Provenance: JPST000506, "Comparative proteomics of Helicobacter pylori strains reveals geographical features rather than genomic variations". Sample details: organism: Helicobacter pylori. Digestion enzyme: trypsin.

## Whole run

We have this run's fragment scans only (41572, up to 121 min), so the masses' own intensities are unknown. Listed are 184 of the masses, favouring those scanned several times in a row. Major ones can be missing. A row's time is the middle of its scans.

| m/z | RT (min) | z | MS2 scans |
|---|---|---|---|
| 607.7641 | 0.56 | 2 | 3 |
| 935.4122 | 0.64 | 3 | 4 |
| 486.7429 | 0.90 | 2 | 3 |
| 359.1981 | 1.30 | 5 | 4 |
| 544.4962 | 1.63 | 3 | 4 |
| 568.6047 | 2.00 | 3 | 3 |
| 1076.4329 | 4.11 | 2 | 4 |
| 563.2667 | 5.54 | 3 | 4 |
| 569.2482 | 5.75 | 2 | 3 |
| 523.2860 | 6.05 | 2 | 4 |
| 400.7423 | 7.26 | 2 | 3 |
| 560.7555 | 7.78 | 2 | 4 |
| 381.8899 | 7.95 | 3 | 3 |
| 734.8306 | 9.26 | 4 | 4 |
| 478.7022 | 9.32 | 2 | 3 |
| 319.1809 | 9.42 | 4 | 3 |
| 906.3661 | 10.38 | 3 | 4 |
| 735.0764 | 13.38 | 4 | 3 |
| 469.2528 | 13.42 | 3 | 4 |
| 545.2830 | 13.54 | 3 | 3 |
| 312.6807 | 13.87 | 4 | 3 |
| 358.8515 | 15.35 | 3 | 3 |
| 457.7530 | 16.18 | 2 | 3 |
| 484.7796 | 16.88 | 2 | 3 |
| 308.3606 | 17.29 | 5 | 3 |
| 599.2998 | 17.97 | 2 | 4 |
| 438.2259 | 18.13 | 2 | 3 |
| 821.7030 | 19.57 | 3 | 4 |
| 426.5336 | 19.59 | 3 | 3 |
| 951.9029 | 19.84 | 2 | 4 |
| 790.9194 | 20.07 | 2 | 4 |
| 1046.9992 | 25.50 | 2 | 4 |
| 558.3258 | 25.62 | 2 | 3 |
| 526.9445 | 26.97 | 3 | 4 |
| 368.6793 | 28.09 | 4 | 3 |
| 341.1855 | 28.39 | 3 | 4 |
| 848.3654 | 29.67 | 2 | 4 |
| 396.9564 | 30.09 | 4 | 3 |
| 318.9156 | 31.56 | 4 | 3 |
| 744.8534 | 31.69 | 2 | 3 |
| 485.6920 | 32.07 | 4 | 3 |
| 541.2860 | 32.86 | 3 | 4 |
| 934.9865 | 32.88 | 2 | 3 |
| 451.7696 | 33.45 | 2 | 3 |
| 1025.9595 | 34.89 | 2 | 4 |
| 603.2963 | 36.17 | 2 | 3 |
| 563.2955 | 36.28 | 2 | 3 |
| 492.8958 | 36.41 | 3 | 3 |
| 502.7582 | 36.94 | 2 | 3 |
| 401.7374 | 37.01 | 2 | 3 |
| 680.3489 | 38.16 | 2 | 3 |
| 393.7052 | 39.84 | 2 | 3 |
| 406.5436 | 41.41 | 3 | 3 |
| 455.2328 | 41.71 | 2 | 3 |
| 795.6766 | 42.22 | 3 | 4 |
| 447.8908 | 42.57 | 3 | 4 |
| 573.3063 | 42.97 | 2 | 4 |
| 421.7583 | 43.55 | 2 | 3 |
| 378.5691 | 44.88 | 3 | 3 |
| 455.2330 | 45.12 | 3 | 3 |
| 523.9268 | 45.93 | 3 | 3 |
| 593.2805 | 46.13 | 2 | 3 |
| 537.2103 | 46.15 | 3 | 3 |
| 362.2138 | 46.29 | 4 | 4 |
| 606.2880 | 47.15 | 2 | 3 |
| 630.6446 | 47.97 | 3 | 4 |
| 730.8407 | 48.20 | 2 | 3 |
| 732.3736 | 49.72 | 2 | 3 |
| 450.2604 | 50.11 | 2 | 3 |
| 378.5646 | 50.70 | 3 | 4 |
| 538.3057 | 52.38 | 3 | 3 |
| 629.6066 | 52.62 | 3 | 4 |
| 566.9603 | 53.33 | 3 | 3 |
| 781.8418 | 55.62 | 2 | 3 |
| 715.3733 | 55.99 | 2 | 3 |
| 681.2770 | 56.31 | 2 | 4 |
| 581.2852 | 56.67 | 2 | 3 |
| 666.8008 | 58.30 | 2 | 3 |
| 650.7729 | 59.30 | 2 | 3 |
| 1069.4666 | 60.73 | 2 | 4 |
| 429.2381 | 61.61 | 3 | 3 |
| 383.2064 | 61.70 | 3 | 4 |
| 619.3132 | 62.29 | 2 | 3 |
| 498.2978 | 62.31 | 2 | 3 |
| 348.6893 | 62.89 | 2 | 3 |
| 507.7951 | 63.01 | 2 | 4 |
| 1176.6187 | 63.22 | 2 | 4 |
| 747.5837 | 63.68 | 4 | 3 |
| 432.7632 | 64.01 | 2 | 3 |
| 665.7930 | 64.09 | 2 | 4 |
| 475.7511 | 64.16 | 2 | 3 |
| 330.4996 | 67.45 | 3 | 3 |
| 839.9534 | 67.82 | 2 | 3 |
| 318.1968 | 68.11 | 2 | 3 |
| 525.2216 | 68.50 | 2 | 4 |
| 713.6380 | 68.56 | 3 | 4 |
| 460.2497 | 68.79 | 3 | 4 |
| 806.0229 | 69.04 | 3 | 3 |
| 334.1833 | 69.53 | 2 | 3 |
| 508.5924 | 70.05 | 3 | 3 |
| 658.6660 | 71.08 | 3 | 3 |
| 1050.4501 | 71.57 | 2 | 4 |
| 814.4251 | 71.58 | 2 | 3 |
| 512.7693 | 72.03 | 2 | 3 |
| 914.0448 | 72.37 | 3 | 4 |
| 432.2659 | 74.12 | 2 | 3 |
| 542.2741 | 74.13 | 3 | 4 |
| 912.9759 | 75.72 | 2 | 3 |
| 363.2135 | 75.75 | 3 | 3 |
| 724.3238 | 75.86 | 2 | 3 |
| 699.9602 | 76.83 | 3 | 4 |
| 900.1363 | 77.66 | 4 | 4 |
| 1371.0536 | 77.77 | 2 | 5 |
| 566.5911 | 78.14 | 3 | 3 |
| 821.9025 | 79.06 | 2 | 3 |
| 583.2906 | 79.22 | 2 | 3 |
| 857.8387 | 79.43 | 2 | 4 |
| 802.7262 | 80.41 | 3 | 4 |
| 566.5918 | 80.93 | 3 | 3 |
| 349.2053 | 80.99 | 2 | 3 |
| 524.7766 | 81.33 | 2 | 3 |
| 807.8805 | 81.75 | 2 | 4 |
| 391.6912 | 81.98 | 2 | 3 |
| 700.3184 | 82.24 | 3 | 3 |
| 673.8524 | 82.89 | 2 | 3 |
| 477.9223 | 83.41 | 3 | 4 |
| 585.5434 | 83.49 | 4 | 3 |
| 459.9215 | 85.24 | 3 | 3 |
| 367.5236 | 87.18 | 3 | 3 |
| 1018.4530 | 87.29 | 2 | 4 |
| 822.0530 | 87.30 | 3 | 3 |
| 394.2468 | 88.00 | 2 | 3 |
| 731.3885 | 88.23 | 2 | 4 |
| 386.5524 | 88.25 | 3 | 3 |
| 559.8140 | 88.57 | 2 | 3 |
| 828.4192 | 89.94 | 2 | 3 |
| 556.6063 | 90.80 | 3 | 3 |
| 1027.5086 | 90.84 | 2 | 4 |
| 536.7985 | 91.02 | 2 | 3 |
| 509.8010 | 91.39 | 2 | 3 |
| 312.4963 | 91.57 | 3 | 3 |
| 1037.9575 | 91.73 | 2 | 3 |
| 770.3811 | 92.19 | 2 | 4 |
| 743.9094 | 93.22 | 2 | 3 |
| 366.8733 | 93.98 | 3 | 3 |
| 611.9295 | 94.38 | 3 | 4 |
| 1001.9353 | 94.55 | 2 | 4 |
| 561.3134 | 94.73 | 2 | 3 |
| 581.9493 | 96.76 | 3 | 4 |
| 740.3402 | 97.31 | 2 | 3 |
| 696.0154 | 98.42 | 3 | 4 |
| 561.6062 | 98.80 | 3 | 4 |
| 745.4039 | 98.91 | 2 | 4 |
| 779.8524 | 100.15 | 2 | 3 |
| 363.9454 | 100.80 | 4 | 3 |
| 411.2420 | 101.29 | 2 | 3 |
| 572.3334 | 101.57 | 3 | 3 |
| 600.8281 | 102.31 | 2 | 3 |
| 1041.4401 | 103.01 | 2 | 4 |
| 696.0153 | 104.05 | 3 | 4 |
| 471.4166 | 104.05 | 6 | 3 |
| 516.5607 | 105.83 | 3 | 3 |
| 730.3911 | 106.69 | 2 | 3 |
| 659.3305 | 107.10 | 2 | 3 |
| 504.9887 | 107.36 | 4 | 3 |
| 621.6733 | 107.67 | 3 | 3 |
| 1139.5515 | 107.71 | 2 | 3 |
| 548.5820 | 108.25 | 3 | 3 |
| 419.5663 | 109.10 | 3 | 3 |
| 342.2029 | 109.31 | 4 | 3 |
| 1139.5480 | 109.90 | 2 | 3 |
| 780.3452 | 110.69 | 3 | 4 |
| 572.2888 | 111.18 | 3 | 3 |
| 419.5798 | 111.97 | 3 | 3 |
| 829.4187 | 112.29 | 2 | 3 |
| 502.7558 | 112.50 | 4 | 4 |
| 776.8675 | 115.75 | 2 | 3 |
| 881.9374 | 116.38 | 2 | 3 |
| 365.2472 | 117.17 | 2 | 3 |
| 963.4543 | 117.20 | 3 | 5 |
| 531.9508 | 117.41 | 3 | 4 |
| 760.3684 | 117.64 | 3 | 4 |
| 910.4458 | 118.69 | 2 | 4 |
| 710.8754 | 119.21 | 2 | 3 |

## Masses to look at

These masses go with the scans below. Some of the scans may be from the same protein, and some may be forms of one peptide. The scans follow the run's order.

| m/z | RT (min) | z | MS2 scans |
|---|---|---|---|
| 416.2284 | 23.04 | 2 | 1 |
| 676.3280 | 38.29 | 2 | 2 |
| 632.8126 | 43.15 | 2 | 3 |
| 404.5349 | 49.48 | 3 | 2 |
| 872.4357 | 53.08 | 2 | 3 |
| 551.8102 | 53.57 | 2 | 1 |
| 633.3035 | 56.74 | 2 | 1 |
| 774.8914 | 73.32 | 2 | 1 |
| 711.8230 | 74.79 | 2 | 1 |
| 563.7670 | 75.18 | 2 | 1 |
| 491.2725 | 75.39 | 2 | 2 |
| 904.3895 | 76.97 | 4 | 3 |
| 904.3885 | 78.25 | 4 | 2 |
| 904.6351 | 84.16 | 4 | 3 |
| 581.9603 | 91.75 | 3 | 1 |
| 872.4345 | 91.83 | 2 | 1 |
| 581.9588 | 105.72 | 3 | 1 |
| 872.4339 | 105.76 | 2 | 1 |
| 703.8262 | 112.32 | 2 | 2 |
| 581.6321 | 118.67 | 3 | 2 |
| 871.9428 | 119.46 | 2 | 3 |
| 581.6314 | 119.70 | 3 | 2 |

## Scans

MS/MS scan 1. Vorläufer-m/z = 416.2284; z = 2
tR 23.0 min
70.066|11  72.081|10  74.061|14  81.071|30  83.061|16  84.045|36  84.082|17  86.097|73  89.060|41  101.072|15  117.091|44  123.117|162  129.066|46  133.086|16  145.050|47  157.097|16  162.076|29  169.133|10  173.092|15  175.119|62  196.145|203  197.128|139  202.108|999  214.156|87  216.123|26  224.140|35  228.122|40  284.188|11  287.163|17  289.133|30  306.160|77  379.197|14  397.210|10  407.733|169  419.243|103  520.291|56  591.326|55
Candidate: NALNLMR 0.50
Peak identities: 86.097 imm L/I; 175.119 y1+; 289.133 y2-NH3+; 306.160 y2+; 419.243 y3+

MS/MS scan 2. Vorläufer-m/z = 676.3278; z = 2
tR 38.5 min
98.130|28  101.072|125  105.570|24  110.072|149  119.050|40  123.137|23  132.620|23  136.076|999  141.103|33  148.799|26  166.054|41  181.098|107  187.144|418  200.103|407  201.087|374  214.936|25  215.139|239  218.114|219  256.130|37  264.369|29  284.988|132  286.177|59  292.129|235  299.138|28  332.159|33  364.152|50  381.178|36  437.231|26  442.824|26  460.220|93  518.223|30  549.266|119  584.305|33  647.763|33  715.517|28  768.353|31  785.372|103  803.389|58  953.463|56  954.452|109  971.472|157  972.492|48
Candidate: TLAGGTTNSPAYQA 0.90
Peak identities: 101.072 imm Q; 136.076 imm Y; 187.144 a2+; 200.103 y2-H2O+; 201.087 y2-NH3+; 215.139 b2+; 218.114 y2+; 256.130 int SPA; 286.177 b3+; 292.129 int YQ; 332.159 int PAY; 364.152 y3-NH3+; 381.178 y3+; 460.220 int PAYQ; 549.266 y5+; 584.305 b7-H2O+; 785.372 b9-H2O+; 803.389 b9+; 953.463 b11-H2O+; 954.452 b11-NH3+; 971.472 b11+

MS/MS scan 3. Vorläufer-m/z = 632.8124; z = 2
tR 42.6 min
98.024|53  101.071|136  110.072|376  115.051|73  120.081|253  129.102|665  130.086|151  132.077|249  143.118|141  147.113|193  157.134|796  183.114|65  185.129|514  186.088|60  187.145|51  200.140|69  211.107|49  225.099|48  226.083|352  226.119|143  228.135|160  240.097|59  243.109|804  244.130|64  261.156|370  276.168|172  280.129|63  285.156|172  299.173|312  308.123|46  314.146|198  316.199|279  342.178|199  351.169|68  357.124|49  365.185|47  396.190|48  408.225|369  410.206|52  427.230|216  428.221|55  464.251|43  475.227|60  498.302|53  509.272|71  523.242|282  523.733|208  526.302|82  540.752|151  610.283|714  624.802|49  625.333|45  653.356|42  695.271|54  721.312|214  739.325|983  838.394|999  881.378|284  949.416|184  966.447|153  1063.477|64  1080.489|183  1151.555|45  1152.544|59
Candidate: LANQVESDFNK 0.99
Peak identities: 101.071 imm Q; 120.081 imm F; 129.102 y1-H2O+; 130.086 y1-NH3+; 147.113 y1+; 157.134 a2+; 185.129 b2+; 186.088 int AN; 200.140 int QV-CO; 228.135 int QV; 243.109 int NQ; 244.130 y2-NH3+; 261.156 y2+; 299.173 b3+; 314.146 int ANQ; 342.178 int NQV; 408.225 y3+; 410.206 b4-NH3+; 427.230 b4+; 498.302 a5+; 509.272 b5-NH3+; 526.302 b5+; 540.752 y9++; 610.283 y5+; 721.312 y6-H2O+; 739.325 y6+; 838.394 y7+; 949.416 y8-NH3+; 966.447 y8+; 1063.477 y9-NH3+; 1080.489 y9+

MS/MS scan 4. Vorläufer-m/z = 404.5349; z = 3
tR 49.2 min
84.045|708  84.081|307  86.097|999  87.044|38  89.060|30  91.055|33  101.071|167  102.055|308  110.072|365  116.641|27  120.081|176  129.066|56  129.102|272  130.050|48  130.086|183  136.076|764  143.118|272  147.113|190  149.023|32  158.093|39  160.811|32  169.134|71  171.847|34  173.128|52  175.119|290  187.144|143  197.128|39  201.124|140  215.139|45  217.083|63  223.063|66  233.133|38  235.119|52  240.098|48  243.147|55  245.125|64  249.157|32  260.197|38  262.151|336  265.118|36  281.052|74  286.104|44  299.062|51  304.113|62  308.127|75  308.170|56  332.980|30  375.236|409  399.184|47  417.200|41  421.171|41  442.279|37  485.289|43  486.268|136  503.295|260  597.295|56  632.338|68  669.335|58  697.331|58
Candidate: LSDTYEQLSR 0.99
Peak identities: 84.045 imm E-H2O; 86.097 imm L/I; 101.071 imm Q; 102.055 imm E; 136.076 imm Y; 158.093 y1-NH3+; 173.128 a2+; 175.119 y1+; 201.124 b2+; 217.083 int DT; 243.147 y4-H2O++; 245.125 y2-NH3+; 262.151 y2+; 265.118 int TY; 286.104 int SDT-H2O; 304.113 int SDT; 375.236 y3+; 399.184 b4-H2O+; 417.200 b4+; 421.171 int YEQ; 486.268 y4-NH3+; 503.295 y4+; 632.338 y5+

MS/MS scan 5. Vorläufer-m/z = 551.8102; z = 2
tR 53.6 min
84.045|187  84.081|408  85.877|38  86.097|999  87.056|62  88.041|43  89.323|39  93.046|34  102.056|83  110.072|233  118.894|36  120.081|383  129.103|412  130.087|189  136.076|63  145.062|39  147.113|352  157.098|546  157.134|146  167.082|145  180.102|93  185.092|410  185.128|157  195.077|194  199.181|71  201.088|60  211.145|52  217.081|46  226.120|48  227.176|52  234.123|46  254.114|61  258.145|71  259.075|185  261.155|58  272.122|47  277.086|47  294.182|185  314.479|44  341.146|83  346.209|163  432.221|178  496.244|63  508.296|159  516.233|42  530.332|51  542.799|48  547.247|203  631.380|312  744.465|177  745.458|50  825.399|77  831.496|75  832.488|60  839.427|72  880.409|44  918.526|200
Candidate: SPSSLTALAQK 0.99
Peak identities: 84.045 imm Q-NH3; 84.081 imm K-NH3; 86.097 imm L/I; 129.103 y1-H2O+; 130.087 y1-NH3+; 147.113 y1+; 157.098 a2+; 157.134 int AL-CO; 167.082 b2-H2O+; 185.092 b2+; 185.128 int AL; 254.114 b3-H2O+; 258.145 y2-NH3+; 272.122 b3+; 341.146 b4-H2O+; 346.209 y3+; 508.296 y10++; 530.332 y5+; 542.799 precursor-H2O++; 631.380 y6+; 744.465 y7+; 831.496 y8+; 918.526 y9+

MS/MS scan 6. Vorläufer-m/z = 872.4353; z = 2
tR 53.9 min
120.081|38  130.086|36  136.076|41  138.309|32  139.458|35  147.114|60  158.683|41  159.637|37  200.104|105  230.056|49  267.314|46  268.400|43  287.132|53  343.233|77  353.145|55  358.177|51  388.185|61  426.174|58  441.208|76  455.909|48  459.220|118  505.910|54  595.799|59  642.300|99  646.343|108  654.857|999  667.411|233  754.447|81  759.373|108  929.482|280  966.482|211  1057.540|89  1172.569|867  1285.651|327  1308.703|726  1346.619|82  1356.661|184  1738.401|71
Candidate: TSAQAIN[Deamidated]QAVNNLNER 0.90
Peak identities: 287.132 y2-NH3+; 388.185 b4+; 441.208 b5-H2O+; 459.220 b5+; 759.373 y6+; 929.482 y8+; 1057.540 y9+; 1172.569 y10+; 1285.651 y11+

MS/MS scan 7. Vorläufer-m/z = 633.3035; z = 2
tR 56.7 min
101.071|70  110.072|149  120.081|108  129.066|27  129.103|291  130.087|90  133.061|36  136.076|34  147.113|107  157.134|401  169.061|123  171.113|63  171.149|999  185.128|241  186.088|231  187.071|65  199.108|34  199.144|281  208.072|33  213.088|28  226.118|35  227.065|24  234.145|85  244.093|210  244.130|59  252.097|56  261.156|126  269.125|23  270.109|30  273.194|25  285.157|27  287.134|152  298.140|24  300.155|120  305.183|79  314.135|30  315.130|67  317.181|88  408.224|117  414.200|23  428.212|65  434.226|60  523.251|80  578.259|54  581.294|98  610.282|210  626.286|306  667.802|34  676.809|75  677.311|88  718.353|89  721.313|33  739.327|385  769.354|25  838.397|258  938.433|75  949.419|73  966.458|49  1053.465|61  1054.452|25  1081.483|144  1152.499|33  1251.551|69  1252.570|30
Relative to scan 3, this peptide measures about 0.98 Da heavier. Shared peaks include scan 3's b2+, y1+, y2+, y3+, y5+, y6+, y7+ and y8+. Shifted by that mass: scan 3's b3+ to 300.155, b4+ to 428.212, y9+ to 1081.483.
Candidate: LAN[Deamidated]QVESDFNK 0.99
Peak identities: 101.071 imm Q; 120.081 imm F; 129.103 y1-H2O+; 130.087 y1-NH3+; 147.113 y1+; 157.134 a2+; 185.128 b2+; 244.130 y2-NH3+; 261.156 y2+; 300.155 b3+; 315.130 int AN[Deamidated]Q; 408.224 y3+; 414.200 int AN[Deamidated]QV; 428.212 b4+; 523.251 y4+; 610.282 y5+; 721.313 y6-H2O+; 739.327 y6+; 838.397 y7+; 949.419 y8-NH3+; 966.458 y8+; 1081.483 y9+

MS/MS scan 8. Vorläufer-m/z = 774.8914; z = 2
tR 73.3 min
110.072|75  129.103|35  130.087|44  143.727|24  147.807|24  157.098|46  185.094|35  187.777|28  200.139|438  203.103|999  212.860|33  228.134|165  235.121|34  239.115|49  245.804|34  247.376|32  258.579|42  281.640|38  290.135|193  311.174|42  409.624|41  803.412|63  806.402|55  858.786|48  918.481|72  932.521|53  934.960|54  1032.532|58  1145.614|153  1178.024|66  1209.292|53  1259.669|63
Candidate: NITQPHNLNLNSPS 0.90
Peak identities: 110.072 imm H; 185.094 y2-H2O+; 200.139 a2+; 203.103 y2+; 228.134 b2+; 235.121 int PH; 290.135 y3+; 311.174 b3-H2O+; 918.481 b8+; 1032.532 b9+; 1145.614 b10+; 1259.669 b11+

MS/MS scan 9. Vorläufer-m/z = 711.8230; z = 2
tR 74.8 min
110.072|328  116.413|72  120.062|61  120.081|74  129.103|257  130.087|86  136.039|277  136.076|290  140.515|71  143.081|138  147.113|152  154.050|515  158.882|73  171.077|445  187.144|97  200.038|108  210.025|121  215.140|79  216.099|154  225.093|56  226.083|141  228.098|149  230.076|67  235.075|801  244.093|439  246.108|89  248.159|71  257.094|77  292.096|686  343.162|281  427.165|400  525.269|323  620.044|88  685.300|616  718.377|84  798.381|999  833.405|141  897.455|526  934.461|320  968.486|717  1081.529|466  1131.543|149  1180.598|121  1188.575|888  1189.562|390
Candidate: SM[Oxidation]GYAVIC[Carbamidomethyl]GGYTK 0.99
Peak identities: 129.103 y1-H2O+; 130.087 y1-NH3+; 136.076 imm Y; 147.113 y1+; 171.077 b2-CH4SO+; 228.098 b3-CH4SO+; 235.075 b2+; 248.159 y2+; 292.096 b3+; 525.269 y5+; 685.300 y6+; 798.381 y7+; 897.455 y8+; 968.486 y9+; 1131.543 y10+; 1188.575 y11+

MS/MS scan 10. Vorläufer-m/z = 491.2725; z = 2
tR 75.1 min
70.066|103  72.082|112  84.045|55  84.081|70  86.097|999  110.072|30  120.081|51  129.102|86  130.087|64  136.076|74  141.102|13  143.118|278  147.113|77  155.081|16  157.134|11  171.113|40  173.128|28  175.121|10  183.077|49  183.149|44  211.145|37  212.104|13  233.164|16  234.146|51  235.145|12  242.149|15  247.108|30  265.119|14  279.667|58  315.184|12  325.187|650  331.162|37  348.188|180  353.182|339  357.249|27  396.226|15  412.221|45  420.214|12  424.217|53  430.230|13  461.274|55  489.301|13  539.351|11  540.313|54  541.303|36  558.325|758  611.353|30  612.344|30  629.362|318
Candidate: [Gln->pyro-Glu]-QAGLAPLNSK 0.99
Peak identities: 70.066 imm P; 84.045 a1+; 84.081 imm K-NH3; 86.097 imm L/I; 129.102 y1-H2O+; 130.087 y1-NH3+; 143.118 int GL-CO; 147.113 y1+; 155.081 a2+; 171.113 int GL; 183.077 b2+; 183.149 int PL-CO; 211.145 int PL; 212.104 a3+; 234.146 y2+; 242.149 int AGL; 279.667 y5++; 315.184 y6++; 325.187 a4+; 331.162 y3-NH3+; 348.188 y3+; 353.182 b4+; 396.226 a5+; 412.221 int PLNS; 424.217 b5+; 461.274 y4+; 540.313 y5-H2O+; 541.303 y5-NH3+; 558.325 y5+; 611.353 y6-H2O+; 629.362 y6+

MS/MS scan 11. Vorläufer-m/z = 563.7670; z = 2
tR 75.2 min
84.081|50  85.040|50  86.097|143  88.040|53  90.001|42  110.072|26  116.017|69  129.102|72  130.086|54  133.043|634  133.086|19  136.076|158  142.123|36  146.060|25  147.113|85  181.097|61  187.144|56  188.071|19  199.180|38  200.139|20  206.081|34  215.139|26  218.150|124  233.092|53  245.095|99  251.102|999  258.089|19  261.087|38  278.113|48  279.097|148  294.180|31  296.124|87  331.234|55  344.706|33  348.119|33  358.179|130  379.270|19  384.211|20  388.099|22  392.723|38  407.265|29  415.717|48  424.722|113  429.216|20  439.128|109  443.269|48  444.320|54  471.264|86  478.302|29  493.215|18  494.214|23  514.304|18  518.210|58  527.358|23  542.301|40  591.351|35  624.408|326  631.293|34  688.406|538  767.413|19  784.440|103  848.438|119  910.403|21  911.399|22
Candidate: DYC[Carbamidomethyl]PM[Oxidation]LIAK 0.99
Peak identities: 84.081 imm K-NH3; 86.097 imm L/I; 88.040 a1+; 129.102 y1-H2O+; 130.086 y1-NH3+; 133.043 imm C(cam); 136.076 imm Y; 147.113 y1+; 200.139 y2-H2O+; 218.150 y2+; 245.095 int PM[Oxidation]; 251.102 a2+; 258.089 int C[Carbamidomethyl]P; 261.087 b2-H2O+; 279.097 b2+; 331.234 y3+; 344.706 y6++; 358.179 int PM[Oxidation]L; 392.723 y7-CH4SO++; 424.722 y7++; 439.128 b3+; 444.320 y4+; 471.264 int PM[Oxidation]LI; 518.210 int C[Carbamidomethyl]PM[Oxidation]L; 527.358 y5-CH4SO+; 542.301 int PM[Oxidation]LIA; 591.351 y5+; 624.408 y6-CH4SO+; 688.406 y6+; 784.440 y7-CH4SO+; 848.438 y7+

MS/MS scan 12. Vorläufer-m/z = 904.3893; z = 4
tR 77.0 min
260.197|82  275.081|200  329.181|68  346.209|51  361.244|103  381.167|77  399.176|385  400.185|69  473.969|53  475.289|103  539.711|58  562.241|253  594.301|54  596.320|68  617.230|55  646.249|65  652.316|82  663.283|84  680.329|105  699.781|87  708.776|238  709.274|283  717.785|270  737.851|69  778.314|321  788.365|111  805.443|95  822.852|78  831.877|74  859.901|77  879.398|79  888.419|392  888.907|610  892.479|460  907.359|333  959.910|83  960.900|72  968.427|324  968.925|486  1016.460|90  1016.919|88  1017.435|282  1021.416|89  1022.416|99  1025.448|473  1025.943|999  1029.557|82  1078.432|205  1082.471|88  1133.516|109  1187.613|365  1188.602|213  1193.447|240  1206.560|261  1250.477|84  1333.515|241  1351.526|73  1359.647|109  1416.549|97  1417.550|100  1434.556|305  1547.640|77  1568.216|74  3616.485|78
Candidate: NFHYTDENGNGTTINCGGSTNSNGTHSSNGTNTLK 0.90
Peak identities: 260.197 y2+; 275.081 int NCG; 329.181 int TIN; 361.244 y3+; 381.167 b3-H2O+; 399.176 b3+; 475.289 y4+; 539.711 b9++; 562.241 b4+; 646.249 b5-NH3+; 663.283 b5+; 717.785 b13-NH3++; 778.314 b6+; 888.907 y18++; 907.359 b7+; 959.910 y20-H2O++; 968.925 y20++; 1017.435 y21-NH3++; 1021.416 b8+; 1022.416 b8+ iso1; 1025.943 y21++; 1078.432 b9+; 1082.471 y22++; 1333.515 b12-NH3+; 1434.556 b28++; 1547.640 b14-NH3+

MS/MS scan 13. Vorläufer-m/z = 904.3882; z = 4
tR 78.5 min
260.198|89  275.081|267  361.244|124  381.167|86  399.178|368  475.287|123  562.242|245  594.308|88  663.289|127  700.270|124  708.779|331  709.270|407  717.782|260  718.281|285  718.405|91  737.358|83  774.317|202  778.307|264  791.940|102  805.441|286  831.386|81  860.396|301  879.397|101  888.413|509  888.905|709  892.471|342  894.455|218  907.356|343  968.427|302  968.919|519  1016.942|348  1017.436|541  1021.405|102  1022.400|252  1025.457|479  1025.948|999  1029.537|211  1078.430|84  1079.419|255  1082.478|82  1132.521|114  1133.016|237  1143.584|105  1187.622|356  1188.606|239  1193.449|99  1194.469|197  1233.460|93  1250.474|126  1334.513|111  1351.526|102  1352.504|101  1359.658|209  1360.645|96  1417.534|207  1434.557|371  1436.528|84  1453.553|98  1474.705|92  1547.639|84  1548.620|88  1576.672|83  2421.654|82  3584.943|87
The same precursor as scan 12, but 2 min later. The peaks in common include that scan's b28++, y2+, y3+, y4+, y18++, y20++, y21++ and y22++.
Candidate: NFHYTDENGNGTTINCGGSTNSNGTHSSNGTNTLK 0.99
Peak identities: 260.198 y2+; 275.081 int NCG; 361.244 y3+; 381.167 b3-H2O+; 399.178 b3+; 475.287 y4+; 562.242 b4+; 663.289 b5+; 717.782 b13-NH3++; 718.281 b13-NH3++ iso1; 774.317 b14-NH3++; 778.307 b6+; 860.396 y17++; 888.905 y18++; 907.356 b7+; 968.919 y20++; 1016.942 y21-H2O++; 1017.436 y21-NH3++; 1021.405 b8+; 1025.948 y21++; 1078.430 b9+; 1082.478 y22++; 1133.016 y23++; 1434.557 b28++; 1547.639 b14-NH3+

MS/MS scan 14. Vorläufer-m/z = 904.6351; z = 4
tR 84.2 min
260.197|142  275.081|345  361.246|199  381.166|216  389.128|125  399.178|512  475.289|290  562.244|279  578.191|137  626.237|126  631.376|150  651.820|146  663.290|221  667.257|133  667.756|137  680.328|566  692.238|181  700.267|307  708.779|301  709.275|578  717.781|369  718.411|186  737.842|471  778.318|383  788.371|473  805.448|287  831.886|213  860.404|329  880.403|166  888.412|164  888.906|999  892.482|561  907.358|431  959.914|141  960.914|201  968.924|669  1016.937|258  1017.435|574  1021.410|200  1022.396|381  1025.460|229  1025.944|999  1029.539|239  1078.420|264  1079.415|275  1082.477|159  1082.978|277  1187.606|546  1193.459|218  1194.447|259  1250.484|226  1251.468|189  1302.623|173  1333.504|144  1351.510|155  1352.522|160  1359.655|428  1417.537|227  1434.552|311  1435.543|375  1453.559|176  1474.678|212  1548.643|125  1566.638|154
Candidate: DFHYTDENGNGTTINCGGSTNSNGTHSSNGTNTLK 0.90
Peak identities: 260.197 y2+; 275.081 int NCG; 361.246 y3+; 475.289 y4+; 667.257 b12-H2O++; 667.756 b12-NH3++; 717.781 b13-H2O++; 860.404 y17++; 880.403 y18-NH3++; 888.906 y18++; 959.914 y20-H2O++; 968.924 y20++; 1016.937 y21-H2O++; 1017.435 y21-NH3++; 1022.396 b8+; 1025.944 y21++; 1079.415 b9+; 1082.477 y22++; 1082.978 y22++ iso1; 1193.459 b10+; 1250.484 b11+; 1333.504 b12-H2O+; 1351.510 b12+; 1352.522 b12+ iso1; 1434.552 b13-H2O+; 1435.543 b13-NH3+; 1548.643 b14-NH3+

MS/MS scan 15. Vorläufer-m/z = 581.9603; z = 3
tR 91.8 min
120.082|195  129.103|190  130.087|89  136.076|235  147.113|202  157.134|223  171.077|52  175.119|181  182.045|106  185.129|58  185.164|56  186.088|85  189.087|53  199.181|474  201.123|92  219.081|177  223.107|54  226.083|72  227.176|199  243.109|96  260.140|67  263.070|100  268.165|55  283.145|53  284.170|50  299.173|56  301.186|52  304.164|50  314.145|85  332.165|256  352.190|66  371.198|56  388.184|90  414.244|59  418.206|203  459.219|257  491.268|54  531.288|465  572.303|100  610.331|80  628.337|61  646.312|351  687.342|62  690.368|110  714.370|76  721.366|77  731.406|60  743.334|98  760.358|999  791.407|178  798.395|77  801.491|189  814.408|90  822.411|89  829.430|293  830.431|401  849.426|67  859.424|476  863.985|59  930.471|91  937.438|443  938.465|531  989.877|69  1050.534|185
Candidate: TSAQAINQAVNN[Deamidated]LNER 0.98
Peak identities: 171.077 b2-H2O+; 175.119 y1+; 189.087 b2+; 299.173 int AIN; 304.164 y2+; 314.145 int NQA; 388.184 b4+; 418.206 y3+; 459.219 b5+; 531.288 y4+; 572.303 b6+; 646.312 y5+; 743.334 y6-NH3+; 760.358 y6+; 814.408 b8+; 859.424 y7+; 930.471 y8+

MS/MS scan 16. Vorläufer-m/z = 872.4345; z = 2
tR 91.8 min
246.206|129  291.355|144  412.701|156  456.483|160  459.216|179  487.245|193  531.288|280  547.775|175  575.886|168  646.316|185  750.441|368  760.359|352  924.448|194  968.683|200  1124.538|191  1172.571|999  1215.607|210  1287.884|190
Same neutral mass as scan 15, in a different charge state and at about the same time. Shared peaks include scan 15's b5+, y4+, y5+ and y6+.
Candidate: TSAQAINQAVNN[Deamidated]LNER 0.80; alternatively TSAQAINQAVNNLN[Deamidated]ER 0.05
Peak identities, assuming the first: 459.216 b5+; 531.288 y4+; 646.316 y5+; 760.359 y6+; 1172.571 y10+

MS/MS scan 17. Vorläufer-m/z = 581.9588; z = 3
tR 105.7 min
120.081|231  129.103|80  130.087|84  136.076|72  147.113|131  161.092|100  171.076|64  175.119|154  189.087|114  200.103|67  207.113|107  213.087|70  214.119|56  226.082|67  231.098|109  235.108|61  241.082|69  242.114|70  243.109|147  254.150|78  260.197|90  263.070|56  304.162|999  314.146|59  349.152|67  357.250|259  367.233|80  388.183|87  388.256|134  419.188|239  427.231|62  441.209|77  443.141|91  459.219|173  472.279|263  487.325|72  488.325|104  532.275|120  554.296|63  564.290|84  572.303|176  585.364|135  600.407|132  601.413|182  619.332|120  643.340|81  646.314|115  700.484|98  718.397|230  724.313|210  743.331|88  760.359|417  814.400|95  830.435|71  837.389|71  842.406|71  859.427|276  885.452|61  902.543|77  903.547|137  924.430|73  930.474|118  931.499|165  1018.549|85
Same precursor as scan 15, but 14 min later. A modification may sit on another residue here, which would move the fragments between the two sites. Recurring here: scan 15's b6+, b8+, y1+, y2+, y5+, y6+, y7+ and y8+.
Candidate: TSAQAINQAVNNLN[Deamidated]ER 0.99
Peak identities: 161.092 a2+; 171.076 b2-H2O+; 175.119 y1+; 189.087 b2+; 200.103 int AQ; 214.119 int VN; 242.114 b3-H2O+; 243.109 int NQ; 304.162 y2+; 314.146 int NQA; 388.183 b4+; 419.188 y3+; 427.231 int QAIN; 441.209 b5-H2O+; 459.219 b5+; 532.275 y4+; 554.296 b6-H2O+; 572.303 b6+; 646.314 y5+; 743.331 y6-NH3+; 760.359 y6+; 814.400 b8+; 842.406 y7-NH3+; 859.427 y7+; 885.452 b9+; 930.474 y8+

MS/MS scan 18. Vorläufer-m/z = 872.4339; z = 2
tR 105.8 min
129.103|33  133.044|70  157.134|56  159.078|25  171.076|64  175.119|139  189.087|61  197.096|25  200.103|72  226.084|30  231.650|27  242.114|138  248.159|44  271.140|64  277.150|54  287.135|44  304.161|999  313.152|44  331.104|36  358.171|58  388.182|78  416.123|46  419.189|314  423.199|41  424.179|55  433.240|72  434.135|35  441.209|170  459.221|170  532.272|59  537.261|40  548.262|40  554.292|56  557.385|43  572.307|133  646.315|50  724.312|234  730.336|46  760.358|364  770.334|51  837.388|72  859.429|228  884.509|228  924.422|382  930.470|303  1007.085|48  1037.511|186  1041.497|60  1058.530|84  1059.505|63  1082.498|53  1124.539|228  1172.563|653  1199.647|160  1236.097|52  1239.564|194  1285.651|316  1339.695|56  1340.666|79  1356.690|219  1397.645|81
The same neutral mass as scan 17, at another charge and at about the same time. Recurring here: scan 17's y1+, y2+, y3+, y4+, y5+, y6+, y7+ and y8+.
Candidate: TSAQAINQAVNNLN[Deamidated]ER 0.99
Peak identities: 159.078 int SA; 171.076 b2-H2O+; 175.119 y1+; 189.087 b2+; 200.103 int AQ; 242.114 b3-H2O+; 271.140 int AQA; 287.135 y2-NH3+; 304.161 y2+; 358.171 int SAQA; 388.182 b4+; 419.189 y3+; 441.209 b5-H2O+; 459.221 b5+; 532.272 y4+; 554.292 b6-H2O+; 572.307 b6+; 646.315 y5+; 760.358 y6+; 859.429 y7+; 930.470 y8+; 1041.497 y9-NH3+; 1058.530 y9+; 1172.563 y10+; 1285.651 y11+; 1356.690 y12+

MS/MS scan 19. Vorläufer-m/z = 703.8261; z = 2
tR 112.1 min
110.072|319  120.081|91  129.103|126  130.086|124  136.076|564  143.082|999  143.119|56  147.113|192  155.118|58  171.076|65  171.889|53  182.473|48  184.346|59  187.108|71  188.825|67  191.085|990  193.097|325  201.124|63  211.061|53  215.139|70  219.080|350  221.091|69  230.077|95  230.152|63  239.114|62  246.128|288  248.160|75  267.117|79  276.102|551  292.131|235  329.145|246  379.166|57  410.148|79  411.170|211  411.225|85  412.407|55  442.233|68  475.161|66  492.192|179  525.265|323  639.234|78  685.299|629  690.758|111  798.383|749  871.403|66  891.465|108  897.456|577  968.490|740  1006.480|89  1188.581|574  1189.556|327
Against scan 9, this peptide measures about 15.99 Da lighter. Recurring here: scan 9's y1+, y2+, y5+, y6+, y7+, y8+, y9+ and y11+. Moved by the same mass: that scan's b2+ to 219.080, b3+ to 276.102.
Candidate: SMGYAVIC[Carbamidomethyl]GGYTK 0.99
Peak identities: 129.103 y1-H2O+; 130.086 y1-NH3+; 136.076 imm Y; 147.113 y1+; 191.085 a2+; 193.097 int GY-CO; 219.080 b2+; 221.091 int GY; 230.152 y2-H2O+; 248.160 y2+; 276.102 b3+; 292.131 int GYA; 411.225 y3+; 492.192 b5-H2O+; 525.265 y5+; 685.299 y6+; 798.383 y7+; 897.456 y8+; 968.490 y9+; 1188.581 y11+

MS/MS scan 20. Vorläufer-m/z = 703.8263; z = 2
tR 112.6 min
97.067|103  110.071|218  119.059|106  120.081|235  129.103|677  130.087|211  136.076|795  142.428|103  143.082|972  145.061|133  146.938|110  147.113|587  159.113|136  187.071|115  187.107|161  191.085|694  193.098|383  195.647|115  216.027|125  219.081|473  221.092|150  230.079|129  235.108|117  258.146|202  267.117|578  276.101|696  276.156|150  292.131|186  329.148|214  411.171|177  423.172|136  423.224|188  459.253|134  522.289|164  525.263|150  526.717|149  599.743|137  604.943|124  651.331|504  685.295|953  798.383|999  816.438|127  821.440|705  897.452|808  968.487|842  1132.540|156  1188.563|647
Same precursor as scan 19. Shared peaks include that scan's b3+, y1+, y5+, y6+, y7+, y8+, y9+ and y11+.
Candidate: SMGYAVIC[Carbamidomethyl]GGYTK 0.99
Peak identities: 129.103 y1-H2O+; 130.087 y1-NH3+; 136.076 imm Y; 147.113 y1+; 191.085 a2+; 193.098 int GY-CO; 219.081 b2+; 221.092 int GY; 235.108 int YA; 276.101 b3+; 292.131 int GYA; 423.172 int MGYA; 525.263 y5+; 685.295 y6+; 798.383 y7+; 897.452 y8+; 968.487 y9+; 1188.563 y11+

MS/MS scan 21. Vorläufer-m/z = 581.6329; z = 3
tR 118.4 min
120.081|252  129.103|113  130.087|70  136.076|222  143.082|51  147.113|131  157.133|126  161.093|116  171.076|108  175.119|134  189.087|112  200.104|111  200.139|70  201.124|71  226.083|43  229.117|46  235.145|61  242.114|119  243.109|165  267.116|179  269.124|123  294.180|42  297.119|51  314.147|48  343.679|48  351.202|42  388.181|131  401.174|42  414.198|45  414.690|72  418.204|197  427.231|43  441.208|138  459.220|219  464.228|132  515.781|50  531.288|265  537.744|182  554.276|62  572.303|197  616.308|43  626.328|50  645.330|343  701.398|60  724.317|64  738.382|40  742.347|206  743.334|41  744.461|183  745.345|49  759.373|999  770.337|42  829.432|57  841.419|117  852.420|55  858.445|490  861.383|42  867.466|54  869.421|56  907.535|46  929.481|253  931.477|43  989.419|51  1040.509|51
Against scan 18, the neutral mass is about 0.98 Da lighter. Shared peaks include that scan's b2+, b4+, b5+, b6+ and y1+. Moved by the same mass: that scan's y3+ to 418.204, y4+ to 531.288, y5+ to 645.330, y6+ to 759.373, y7+ to 858.445.
Candidate: TSAQAINQAVNNLNER 0.99
Peak identities: 161.093 a2+; 171.076 b2-H2O+; 175.119 y1+; 189.087 b2+; 200.104 int AQ; 242.114 b3-H2O+; 243.109 int NQ; 314.147 int NQA; 388.181 b4+; 401.174 y3-NH3+; 418.204 y3+; 427.231 int QAIN; 441.208 b5-H2O+; 459.220 b5+; 531.288 y4+; 572.303 b6+; 645.330 y5+; 742.347 y6-NH3+; 759.373 y6+; 841.419 y7-NH3+; 858.445 y7+; 929.481 y8+; 1040.509 y9-NH3+

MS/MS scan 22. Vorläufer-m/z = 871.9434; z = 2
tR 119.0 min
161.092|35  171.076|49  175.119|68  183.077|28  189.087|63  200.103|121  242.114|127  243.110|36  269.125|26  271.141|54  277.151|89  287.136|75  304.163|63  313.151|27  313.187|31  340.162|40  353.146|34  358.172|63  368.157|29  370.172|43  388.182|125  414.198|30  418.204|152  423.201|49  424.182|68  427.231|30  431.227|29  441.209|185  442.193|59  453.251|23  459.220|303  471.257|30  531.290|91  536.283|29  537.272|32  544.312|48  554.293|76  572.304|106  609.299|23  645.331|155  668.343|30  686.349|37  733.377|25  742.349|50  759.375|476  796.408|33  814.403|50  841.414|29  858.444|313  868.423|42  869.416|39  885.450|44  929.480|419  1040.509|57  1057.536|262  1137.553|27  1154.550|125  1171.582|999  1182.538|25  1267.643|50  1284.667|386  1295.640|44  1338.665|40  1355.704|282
Same neutral mass as scan 21, in a different charge state. Shared peaks include that scan's b6+, y1+, y3+, y4+, y5+, y6+, y7+ and y8+.
Candidate: TSAQAINQAVNNLNER 0.99
Peak identities: 161.092 a2+; 171.076 b2-H2O+; 175.119 y1+; 189.087 b2+; 200.103 int AQ; 242.114 b3-H2O+; 243.110 int NQ; 271.141 int AQA; 287.136 y2-NH3+; 304.163 y2+; 313.187 int QAI; 358.172 int SAQA; 370.172 b4-H2O+; 388.182 b4+; 418.204 y3+; 427.231 int QAIN; 431.227 a5+; 441.209 b5-H2O+; 442.193 b5-NH3+; 459.220 b5+; 531.290 y4+; 544.312 a6+; 554.293 b6-H2O+; 572.304 b6+; 645.331 y5+; 668.343 b7-H2O+; 686.349 b7+; 733.377 y13-H2O++; 742.349 y6-NH3+; 759.375 y6+; 814.403 b8+; 841.414 y7-NH3+; 858.444 y7+; 868.423 b9-NH3+; 885.450 b9+; 929.480 y8+; 1040.509 y9-NH3+; 1057.536 y9+; 1154.550 y10-NH3+; 1171.582 y10+; 1267.643 y11-NH3+; 1284.667 y11+; 1338.665 y12-NH3+; 1355.704 y12+

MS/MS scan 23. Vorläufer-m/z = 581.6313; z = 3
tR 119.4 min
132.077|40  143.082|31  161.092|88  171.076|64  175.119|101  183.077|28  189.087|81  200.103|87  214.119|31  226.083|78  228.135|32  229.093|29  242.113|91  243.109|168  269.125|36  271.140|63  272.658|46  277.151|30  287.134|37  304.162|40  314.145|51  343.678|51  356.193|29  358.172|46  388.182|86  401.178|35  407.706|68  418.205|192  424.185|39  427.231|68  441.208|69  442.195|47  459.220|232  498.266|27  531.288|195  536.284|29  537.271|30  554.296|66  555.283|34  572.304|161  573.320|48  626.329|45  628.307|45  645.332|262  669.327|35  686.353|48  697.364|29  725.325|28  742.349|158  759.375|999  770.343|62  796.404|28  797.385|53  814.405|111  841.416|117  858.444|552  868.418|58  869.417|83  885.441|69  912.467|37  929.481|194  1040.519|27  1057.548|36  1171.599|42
Same neutral mass as scan 22, in a different charge state and at about the same time. The peaks in common include scan 22's y2+, y3+, y4+, y5+, y6+, y7+, y8+ and y9+.
Candidate: TSAQAINQAVNNLNER 0.99
Peak identities: 161.092 a2+; 171.076 b2-H2O+; 175.119 y1+; 189.087 b2+; 200.103 int AQ; 214.119 int VN; 228.135 int IN; 229.093 int NN; 242.113 b3-H2O+; 243.109 int NQ; 271.140 int AQA; 287.134 y2-NH3+; 304.162 y2+; 314.145 int NQA; 356.193 int INQ; 358.172 int SAQA; 388.182 b4+; 401.178 y3-NH3+; 418.205 y3+; 427.231 int QAIN; 441.208 b5-H2O+; 442.195 b5-NH3+; 459.220 b5+; 531.288 y4+; 554.296 b6-H2O+; 555.283 b6-NH3+; 572.304 b6+; 628.307 y5-NH3+; 645.332 y5+; 669.327 b7-NH3+; 686.353 b7+; 742.349 y6-NH3+; 759.375 y6+; 797.385 b8-NH3+; 814.405 b8+; 841.416 y7-NH3+; 858.444 y7+; 868.418 b9-NH3+; 885.441 b9+; 929.481 y8+; 1040.519 y9-NH3+; 1057.548 y9+

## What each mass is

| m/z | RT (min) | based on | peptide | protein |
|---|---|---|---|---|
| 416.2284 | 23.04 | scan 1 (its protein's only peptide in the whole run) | NALNLMR (uncertain) | Sortase (A0A438XZ72), if the peptide is right (rests on one peptide) |
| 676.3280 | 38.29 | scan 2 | TLAGGTTNSPAYQA | hopQ |
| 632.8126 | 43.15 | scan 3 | LANQVESDFNK | hopQ |
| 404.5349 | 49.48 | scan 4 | LSDTYEQLSR | hopQ |
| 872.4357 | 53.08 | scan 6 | TSAQAIN[Deamidated]QAVNNLNER | hopQ |
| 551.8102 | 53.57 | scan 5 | SPSSLTALAQK | hopQ |
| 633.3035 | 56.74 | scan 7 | LAN[Deamidated]QVESDFNK | hopQ |
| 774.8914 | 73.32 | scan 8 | NITQPHNLNLNSPS | hopQ |
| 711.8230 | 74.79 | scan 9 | SM[Oxidation]GYAVIC[Carbamidomethyl]GGYTK | hopQ |
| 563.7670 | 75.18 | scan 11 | DYC[Carbamidomethyl]PM[Oxidation]LIAK | hopQ |
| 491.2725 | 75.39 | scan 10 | [Gln->pyro-Glu]-QAGLAPLNSK | hopQ |
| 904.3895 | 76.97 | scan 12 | NFHYTDENGNGTTINCGGSTNSNGTHSSNGTNTLK | hopQ |
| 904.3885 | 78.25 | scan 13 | NFHYTDENGNGTTINCGGSTNSNGTHSSNGTNTLK | hopQ |
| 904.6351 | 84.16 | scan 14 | DFHYTDENGNGTTINCGGSTNSNGTHSSNGTNTLK | hopQ (or a close relative) |
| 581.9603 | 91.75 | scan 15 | TSAQAINQAVNN[Deamidated]LNER | hopQ |
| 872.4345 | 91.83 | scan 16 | TSAQAINQAVNN[Deamidated]LNER (site uncertain) | hopQ |
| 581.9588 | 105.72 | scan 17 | TSAQAINQAVNNLN[Deamidated]ER | hopQ |
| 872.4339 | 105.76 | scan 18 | TSAQAINQAVNNLN[Deamidated]ER | hopQ |
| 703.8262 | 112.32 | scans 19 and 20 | SMGYAVIC[Carbamidomethyl]GGYTK | hopQ |
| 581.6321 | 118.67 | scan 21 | TSAQAINQAVNNLNER | hopQ |
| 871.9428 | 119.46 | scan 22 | TSAQAINQAVNNLNER | hopQ |
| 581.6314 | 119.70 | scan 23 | TSAQAINQAVNNLNER | hopQ |

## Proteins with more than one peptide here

- Scans 2, 3, 4, 5, 6, 7, 8, 9, 10, 11, 12, 13, 14, 15, 16, 17, 18, 19, 20, 21, 22 and 23: 11 peptides of HopQ (hopQ, Q3KRW5). These scans cover residues 50-59, 71-86, 89-102, 116-128, 137-171, 199-208, 256-264, 322-343 and 357-367 of its 639 residues. 1 of the peptides could also come from a close relative.